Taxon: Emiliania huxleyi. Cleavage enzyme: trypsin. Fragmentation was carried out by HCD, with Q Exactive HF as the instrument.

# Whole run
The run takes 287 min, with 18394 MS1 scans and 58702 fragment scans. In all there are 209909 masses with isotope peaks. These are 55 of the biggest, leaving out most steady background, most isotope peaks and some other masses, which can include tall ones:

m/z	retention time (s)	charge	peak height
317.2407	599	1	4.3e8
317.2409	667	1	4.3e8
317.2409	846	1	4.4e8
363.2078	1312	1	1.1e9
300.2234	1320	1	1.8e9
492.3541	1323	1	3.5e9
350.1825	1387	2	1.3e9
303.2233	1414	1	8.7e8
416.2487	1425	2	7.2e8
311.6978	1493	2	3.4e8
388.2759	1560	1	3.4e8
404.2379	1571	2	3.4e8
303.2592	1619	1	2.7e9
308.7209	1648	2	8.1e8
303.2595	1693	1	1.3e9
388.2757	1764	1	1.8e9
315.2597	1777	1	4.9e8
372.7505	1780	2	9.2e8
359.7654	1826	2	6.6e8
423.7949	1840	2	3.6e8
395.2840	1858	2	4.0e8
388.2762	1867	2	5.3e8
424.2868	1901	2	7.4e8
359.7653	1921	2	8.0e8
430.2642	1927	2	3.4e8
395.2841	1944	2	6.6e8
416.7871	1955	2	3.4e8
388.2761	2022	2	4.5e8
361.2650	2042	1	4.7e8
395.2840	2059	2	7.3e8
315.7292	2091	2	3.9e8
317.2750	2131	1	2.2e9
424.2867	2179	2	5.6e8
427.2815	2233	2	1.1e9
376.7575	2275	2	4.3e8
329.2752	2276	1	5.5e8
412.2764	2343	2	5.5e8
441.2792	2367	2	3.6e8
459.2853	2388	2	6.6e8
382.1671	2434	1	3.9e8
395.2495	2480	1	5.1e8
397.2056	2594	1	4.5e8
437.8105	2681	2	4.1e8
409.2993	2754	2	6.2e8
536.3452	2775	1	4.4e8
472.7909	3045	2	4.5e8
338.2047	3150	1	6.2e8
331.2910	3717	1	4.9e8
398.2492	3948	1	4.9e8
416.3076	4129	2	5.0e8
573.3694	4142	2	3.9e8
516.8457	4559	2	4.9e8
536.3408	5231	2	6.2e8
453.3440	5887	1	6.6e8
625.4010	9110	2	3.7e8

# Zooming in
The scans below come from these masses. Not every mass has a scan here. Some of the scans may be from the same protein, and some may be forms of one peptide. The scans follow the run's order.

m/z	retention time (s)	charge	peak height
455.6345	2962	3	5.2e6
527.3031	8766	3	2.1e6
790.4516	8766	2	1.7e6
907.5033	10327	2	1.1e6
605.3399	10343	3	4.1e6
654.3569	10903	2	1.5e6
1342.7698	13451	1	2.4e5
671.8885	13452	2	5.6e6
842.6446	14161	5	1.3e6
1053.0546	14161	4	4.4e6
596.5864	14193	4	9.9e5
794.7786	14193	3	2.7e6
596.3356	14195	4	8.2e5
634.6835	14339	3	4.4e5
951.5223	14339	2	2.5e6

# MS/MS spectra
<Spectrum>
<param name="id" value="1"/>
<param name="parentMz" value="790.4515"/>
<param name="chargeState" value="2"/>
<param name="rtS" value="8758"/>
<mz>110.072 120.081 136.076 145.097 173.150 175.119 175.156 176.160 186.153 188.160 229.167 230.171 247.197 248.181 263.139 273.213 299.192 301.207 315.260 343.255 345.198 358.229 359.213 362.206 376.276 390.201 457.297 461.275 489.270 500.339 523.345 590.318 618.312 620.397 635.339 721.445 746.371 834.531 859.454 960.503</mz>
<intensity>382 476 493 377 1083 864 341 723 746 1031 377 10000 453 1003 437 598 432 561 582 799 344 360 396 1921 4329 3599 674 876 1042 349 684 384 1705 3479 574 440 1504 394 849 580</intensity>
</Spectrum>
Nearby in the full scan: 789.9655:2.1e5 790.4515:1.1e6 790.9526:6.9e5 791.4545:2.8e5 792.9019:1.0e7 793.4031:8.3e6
Best match: (tmt)-C(cam)VEQLTPFK(tmt), probability 99%
Explained peaks: F immonium = 120.081 | whole tag = 230.171 | a1 = 362.206 | y1 = 376.276 | b1 = 390.201 | a2 = 461.275 | b2 = 489.270 | y2 = 523.345 | a3 = 590.318 | b3 = 618.312 | y3 = 620.397 | y4 = 721.445 | b4 = 746.371 | y5 = 834.531 | b5 = 859.454 | b6 = 960.503

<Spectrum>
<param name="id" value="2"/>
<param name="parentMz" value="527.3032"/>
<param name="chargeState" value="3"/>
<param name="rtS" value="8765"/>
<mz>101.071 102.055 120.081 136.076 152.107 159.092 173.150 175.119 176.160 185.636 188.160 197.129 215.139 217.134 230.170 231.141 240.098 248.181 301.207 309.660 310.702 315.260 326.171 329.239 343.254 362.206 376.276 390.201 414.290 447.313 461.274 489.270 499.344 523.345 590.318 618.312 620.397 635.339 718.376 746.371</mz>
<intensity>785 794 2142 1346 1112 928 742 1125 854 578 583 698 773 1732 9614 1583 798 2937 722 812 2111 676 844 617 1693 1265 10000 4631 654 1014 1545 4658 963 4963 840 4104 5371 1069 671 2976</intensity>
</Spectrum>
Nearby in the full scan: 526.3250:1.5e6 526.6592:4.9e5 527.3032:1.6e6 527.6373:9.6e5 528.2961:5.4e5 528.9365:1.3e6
Same neutral mass as scan 1, at another charge and at about the same time. The peaks in common include that scan's b1, b2, b3, b4, y1, y2 and y3.
Best match: (tmt)-C(cam)VEQLTPFK(tmt), probability 99%
Explained peaks: Q immonium = 101.071 | E immonium = 102.055 | F immonium = 120.081 | int LT-H2O = 197.129 | int LT = 215.139 | whole tag = 230.170 | y3++ = 310.702 | a1 = 362.206 | y1 = 376.276 | b1 = 390.201 | a2 = 461.274 | b2 = 489.270 | y2 = 523.345 | a3 = 590.318 | b3 = 618.312 | y3 = 620.397 | a4 = 718.376 | b4 = 746.371

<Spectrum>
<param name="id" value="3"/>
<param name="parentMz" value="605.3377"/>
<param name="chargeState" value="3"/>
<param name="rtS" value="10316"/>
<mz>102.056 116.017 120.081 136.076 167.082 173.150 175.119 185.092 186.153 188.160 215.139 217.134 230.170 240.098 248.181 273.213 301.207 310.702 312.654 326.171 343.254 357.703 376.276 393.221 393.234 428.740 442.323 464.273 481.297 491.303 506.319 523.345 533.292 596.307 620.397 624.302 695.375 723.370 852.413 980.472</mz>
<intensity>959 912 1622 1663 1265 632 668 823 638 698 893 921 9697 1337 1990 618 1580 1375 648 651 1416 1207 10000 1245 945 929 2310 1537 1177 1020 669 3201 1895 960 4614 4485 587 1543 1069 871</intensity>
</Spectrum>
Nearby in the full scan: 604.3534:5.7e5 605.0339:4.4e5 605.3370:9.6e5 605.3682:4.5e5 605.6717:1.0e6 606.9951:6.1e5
Compared with scan 1, this peptide measures about 234.10 Da heavier. Recurring here: scan 1's y1, y2 and y3. Shifted by that mass: that scan's b1 to 624.302 (b3 here), b2 to 723.370 (b4 here), b3 to 852.413 (b5 here), b4 to 980.472 (b6 here).
Best match: (tmt)-AYC(cam)VEQLTPFK(tmt), probability 99%
Explained peaks: E immonium = 102.056 | F immonium = 120.081 | Y immonium = 136.076 | int LT = 215.139 | whole tag = 230.170 | a1 = 273.213 | b1 = 301.207 | y3++ = 310.702 | y1 = 376.276 | b2 = 464.273 | y2-NH3 = 506.319 | y2 = 523.345 | a3 = 596.307 | y3 = 620.397 | b3 = 624.302 | a4 = 695.375 | b4 = 723.370 | b5 = 852.413 | b6 = 980.472

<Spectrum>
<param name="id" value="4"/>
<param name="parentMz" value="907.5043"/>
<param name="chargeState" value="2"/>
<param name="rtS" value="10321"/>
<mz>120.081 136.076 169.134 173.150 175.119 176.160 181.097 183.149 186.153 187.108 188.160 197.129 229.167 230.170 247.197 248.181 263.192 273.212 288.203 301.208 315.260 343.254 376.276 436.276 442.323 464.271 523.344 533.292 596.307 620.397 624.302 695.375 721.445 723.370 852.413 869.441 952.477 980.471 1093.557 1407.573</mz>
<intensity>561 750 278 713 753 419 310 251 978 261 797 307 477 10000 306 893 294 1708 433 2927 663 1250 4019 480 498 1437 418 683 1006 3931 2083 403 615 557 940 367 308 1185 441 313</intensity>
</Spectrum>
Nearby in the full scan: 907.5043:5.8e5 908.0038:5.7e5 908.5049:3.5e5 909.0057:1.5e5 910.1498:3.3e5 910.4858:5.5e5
Same neutral mass as scan 3, in a different charge state and at about the same time. Shared peaks include scan 3's b2, b3, b4, b5, b6, y1, y2 and y3.
Best match: (tmt)-AYC(cam)VEQLTPFK(tmt), probability 99%
Explained peaks: F immonium = 120.081 | Y immonium = 136.076 | whole tag = 230.170 | a1 = 273.212 | b1 = 301.208 | y1 = 376.276 | a2 = 436.276 | b2 = 464.271 | y2 = 523.344 | a3 = 596.307 | y3 = 620.397 | b3 = 624.302 | a4 = 695.375 | y4 = 721.445 | b4 = 723.370 | b5 = 852.413 | a6 = 952.477 | b6 = 980.471 | b7 = 1093.557

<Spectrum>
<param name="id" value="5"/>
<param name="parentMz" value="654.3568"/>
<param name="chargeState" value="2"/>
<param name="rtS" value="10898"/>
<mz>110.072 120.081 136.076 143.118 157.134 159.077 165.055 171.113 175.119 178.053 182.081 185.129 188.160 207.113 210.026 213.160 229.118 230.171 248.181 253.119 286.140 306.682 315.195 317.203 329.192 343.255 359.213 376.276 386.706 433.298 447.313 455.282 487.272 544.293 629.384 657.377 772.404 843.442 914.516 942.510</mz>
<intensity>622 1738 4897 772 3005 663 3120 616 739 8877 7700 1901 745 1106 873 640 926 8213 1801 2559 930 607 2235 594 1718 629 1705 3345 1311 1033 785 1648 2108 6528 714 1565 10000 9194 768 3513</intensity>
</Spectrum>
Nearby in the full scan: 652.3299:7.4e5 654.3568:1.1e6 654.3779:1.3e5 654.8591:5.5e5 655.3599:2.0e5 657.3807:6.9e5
Best match: (tmt)-EQGIDAVLAY, probability 99%
Explained peaks: Y immonium = 136.076 | int GI-CO = 143.118 | int LA-CO = 157.134 | int GI = 171.113 | y1 = 182.081 | int LA = 185.129 | int VL = 213.160 | int ID = 229.118 | whole tag = 230.171 | y2 = 253.119 | int GID = 286.140 | b1 = 359.213 | b2 = 487.272 | b3 = 544.293 | a4 = 629.384 | b4 = 657.377 | b5 = 772.404 | b6 = 843.442 | a7 = 914.516 | b7 = 942.510

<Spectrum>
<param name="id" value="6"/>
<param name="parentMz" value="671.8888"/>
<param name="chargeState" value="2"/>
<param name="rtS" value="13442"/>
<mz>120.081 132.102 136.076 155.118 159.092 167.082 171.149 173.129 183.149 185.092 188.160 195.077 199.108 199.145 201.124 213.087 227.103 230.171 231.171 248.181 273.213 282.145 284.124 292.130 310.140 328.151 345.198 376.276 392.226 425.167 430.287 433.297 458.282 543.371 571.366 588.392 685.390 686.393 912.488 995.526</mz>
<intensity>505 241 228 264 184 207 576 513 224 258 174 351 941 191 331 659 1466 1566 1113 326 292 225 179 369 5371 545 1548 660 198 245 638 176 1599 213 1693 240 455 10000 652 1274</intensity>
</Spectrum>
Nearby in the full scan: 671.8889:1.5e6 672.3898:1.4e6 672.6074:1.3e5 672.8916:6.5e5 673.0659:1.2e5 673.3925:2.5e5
Best match: (tmt)-DILDPETVVL, probability 99%
Explained peaks: y1 = 132.102 | int VV-CO = 171.149 | int TV-CO = 173.129 | int DP-CO = 185.092 | int PE-CO = 199.108 | int VV = 199.145 | int TV = 201.124 | int DP = 213.087 | int PE = 227.103 | whole tag = 230.171 | y2 = 231.171 | int PET-H2O = 310.140 | int PET = 328.151 | b1 = 345.198 | a2 = 430.287 | b2 = 458.282 | a3 = 543.371 | b3 = 571.366 | b4 = 686.393 | b6 = 912.488 | b7-H2O = 995.526

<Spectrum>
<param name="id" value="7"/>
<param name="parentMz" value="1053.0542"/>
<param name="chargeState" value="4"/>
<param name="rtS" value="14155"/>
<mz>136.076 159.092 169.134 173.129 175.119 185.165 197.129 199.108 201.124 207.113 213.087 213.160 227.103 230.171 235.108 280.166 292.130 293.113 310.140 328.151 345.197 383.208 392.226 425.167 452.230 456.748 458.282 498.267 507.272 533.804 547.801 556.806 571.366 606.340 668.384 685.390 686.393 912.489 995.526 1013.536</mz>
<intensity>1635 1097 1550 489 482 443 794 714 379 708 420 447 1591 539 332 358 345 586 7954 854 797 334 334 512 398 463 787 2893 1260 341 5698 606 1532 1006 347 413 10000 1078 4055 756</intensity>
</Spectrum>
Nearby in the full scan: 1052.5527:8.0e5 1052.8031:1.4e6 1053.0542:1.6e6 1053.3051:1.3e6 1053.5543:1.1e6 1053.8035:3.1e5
Best match: (tmt)-DILDPETVVLAYEPVWSIGTGVTATPEQAQETHAAIR isolated at M+2, probability 60%
Explained peaks: Y immonium = 136.076 | W immonium = 159.092 | int PV-CO = 169.134 | int TV-CO = 173.129 | y1 = 175.119 | int VL-CO = 185.165 | int PV = 197.129 | int TP = 199.108 | int TV = 201.124 | int AY-CO = 207.113 | int DP = 213.087 | int VL = 213.160 | int PE = 227.103 | whole tag = 230.171 | int AY = 235.108 | int YE = 293.113 | int PET-H2O = 310.140 | int PET = 328.151 | b1 = 345.197 | int PVW = 383.208 | b2 = 458.282 | b3 = 571.366 | y6 = 668.384 | b4 = 686.393 | b6 = 912.489 | b7-H2O = 995.526 | b7 = 1013.536

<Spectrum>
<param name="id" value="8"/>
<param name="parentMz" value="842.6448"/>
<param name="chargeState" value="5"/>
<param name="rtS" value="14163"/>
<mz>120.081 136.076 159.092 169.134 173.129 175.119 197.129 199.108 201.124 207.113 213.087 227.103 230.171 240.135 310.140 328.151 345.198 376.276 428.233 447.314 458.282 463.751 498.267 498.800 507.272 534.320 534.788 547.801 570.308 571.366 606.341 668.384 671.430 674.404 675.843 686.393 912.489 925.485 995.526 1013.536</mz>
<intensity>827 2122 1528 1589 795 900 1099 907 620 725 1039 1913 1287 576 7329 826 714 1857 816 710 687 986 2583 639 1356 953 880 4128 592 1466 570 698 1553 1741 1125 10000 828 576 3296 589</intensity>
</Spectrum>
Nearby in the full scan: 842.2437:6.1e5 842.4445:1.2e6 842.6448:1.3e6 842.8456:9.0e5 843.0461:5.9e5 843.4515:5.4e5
Best match: (tmt)-DILDPETVVLAYEPVWSIGTGVTATPEQAQETHAAIR isolated at M+2, probability 90%
Explained peaks: Y immonium = 136.076 | W immonium = 159.092 | y1 = 175.119 | whole tag = 230.171 | int PET-H2O = 310.140 | int PET = 328.151 | b1 = 345.198 | b2 = 458.282 | b3 = 571.366 | y6 = 668.384 | y12++ = 675.843 | b4 = 686.393 | b6 = 912.489 | y8 = 925.485 | b7-H2O = 995.526 | b7 = 1013.536

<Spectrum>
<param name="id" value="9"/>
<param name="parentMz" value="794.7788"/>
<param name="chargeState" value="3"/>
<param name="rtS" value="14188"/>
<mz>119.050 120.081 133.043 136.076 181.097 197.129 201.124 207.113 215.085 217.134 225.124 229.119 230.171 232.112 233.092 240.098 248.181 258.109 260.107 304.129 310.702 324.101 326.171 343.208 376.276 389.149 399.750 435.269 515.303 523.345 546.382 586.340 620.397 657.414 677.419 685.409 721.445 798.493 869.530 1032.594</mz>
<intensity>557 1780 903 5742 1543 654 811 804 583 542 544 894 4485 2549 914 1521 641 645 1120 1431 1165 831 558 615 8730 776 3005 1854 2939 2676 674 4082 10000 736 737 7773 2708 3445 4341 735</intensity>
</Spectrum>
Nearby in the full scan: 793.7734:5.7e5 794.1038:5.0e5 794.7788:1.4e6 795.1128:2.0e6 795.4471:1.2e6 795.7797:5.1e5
Compared with scan 4, the neutral mass is about 568.32 Da heavier. The peaks in common include scan 4's y1, y2, y3 and y4. Moved by the same mass: that scan's b1 to 869.530 (b7 here), b2 to 1032.594 (b8 here).
Best match: (tmt)-GIDAVLAYC(cam)VEQLTPFK(tmt), probability 99%
Explained peaks: F immonium = 120.081 | C(cam) immonium = 133.043 | Y immonium = 136.076 | int ID-CO = 201.124 | int ID = 229.119 | whole tag = 230.171 | int C(cam)V-CO = 232.112 | int EQ-H2O = 240.098 | int EQ = 258.109 | int C(cam)V = 260.107 | y3++ = 310.702 | int YC(cam) = 324.101 | y1 = 376.276 | int C(cam)VE = 389.149 | b3 = 515.303 | y2 = 523.345 | b4 = 586.340 | y3 = 620.397 | a5 = 657.414 | b5 = 685.409 | y4 = 721.445 | b6 = 798.493 | b7 = 869.530 | b8 = 1032.594

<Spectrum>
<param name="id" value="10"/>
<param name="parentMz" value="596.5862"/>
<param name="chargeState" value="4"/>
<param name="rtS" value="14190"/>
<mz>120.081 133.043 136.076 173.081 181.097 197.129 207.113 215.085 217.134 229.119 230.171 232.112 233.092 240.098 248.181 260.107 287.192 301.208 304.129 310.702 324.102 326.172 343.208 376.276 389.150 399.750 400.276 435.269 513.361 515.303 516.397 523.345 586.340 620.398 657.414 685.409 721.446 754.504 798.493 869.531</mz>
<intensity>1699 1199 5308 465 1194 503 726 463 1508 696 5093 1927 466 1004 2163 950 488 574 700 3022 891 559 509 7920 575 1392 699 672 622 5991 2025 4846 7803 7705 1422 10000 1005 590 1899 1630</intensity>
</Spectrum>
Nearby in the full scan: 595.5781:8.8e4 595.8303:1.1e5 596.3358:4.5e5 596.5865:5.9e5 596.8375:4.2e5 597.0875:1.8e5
Best match: (tmt)-GIDAVLAYC(cam)VEQLTPFK(tmt) isolated at M+1, probability 99%
Explained peaks: F immonium = 120.081 | C(cam) immonium = 133.043 | Y immonium = 136.076 | int ID = 229.119 | whole tag = 230.171 | int C(cam)V-CO = 232.112 | int C(cam)V = 260.107 | b1 = 287.192 | y3++ = 310.702 | int YC(cam) = 324.102 | y1 = 376.276 | int C(cam)VE = 389.150 | b2 = 400.276 | b3 = 515.303 | y2 = 523.345 | b4 = 586.340 | y3 = 620.398 | a5 = 657.414 | b5 = 685.409 | y4 = 721.446 | b6 = 798.493 | b7 = 869.531

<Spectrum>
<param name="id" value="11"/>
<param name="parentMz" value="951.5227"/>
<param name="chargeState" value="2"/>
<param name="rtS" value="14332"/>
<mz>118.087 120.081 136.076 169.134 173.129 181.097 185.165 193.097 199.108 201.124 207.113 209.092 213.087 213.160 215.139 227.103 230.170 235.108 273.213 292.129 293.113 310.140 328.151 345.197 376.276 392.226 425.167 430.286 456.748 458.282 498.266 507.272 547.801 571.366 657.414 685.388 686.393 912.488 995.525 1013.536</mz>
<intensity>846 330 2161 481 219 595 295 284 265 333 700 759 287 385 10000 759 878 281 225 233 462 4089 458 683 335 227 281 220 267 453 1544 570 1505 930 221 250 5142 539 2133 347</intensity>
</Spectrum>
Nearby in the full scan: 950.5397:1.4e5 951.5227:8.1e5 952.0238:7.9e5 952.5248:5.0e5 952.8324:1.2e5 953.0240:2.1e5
Relative to scan 6, this peptide measures about 559.27 Da heavier. The peaks in common include that scan's b1, b2, b3, b4 and b6.
Best match: (tmt)-DILDPETVVLAYEPV, probability 99%
Explained peaks: y1 = 118.087 | Y immonium = 136.076 | int TV-CO = 173.129 | int VL-CO = 185.165 | int PE-CO = 199.108 | int TV = 201.124 | int AY-CO = 207.113 | int PE-H2O = 209.092 | int DP = 213.087 | int VL = 213.160 | y2 = 215.139 | int PE = 227.103 | whole tag = 230.170 | int AY = 235.108 | int YE = 293.113 | int PET-H2O = 310.140 | int PET = 328.151 | b1 = 345.197 | a2 = 430.286 | b2 = 458.282 | b3 = 571.366 | b4 = 686.393 | b6 = 912.488 | b7-H2O = 995.525 | b7 = 1013.536

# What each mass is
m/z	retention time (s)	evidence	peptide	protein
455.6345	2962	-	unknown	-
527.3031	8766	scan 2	(tmt)-C(cam)VEQLTPFK(tmt)	Triosephosphate isomerase (R1BAE6)
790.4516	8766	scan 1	(tmt)-C(cam)VEQLTPFK(tmt)	Triosephosphate isomerase (R1BAE6)
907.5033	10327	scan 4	(tmt)-AYC(cam)VEQLTPFK(tmt)	Triosephosphate isomerase (R1BAE6)
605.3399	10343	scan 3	(tmt)-AYC(cam)VEQLTPFK(tmt)	Triosephosphate isomerase (R1BAE6)
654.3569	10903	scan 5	(tmt)-EQGIDAVLAY	Triosephosphate isomerase (R1BAE6)
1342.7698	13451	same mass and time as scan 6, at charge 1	(tmt)-DILDPETVVL	Triosephosphate isomerase (R1BAE6)
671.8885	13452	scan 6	(tmt)-DILDPETVVL	Triosephosphate isomerase (R1BAE6)
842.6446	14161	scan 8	(tmt)-DILDPETVVLAYEPVWSIGTGVTATPEQAQETHAAIR isolated at M+2	Triosephosphate isomerase (R1BAE6)
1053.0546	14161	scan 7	(tmt)-DILDPETVVLAYEPVWSIGTGVTATPEQAQETHAAIR isolated at M+2 (uncertain)	Triosephosphate isomerase (R1BAE6), if the peptide is right
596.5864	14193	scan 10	(tmt)-GIDAVLAYC(cam)VEQLTPFK(tmt) isolated at M+1	Triosephosphate isomerase (R1BAE6)
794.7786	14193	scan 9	(tmt)-GIDAVLAYC(cam)VEQLTPFK(tmt)	Triosephosphate isomerase (R1BAE6)
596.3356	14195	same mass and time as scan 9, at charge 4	(tmt)-GIDAVLAYC(cam)VEQLTPFK(tmt)	Triosephosphate isomerase (R1BAE6)
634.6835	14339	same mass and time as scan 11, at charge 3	(tmt)-DILDPETVVLAYEPV	Triosephosphate isomerase (R1BAE6)
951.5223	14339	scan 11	(tmt)-DILDPETVVLAYEPV	Triosephosphate isomerase (R1BAE6)

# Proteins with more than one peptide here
- Scans 1, 2, 3, 4, 5, 6, 8, 9, 10 and 11: 7 peptides of Triosephosphate isomerase (EMIHUDRAFT_446527, R1BAE6). These scans cover residues 139-194 of its 258 residues. Scan 7 may belong here too.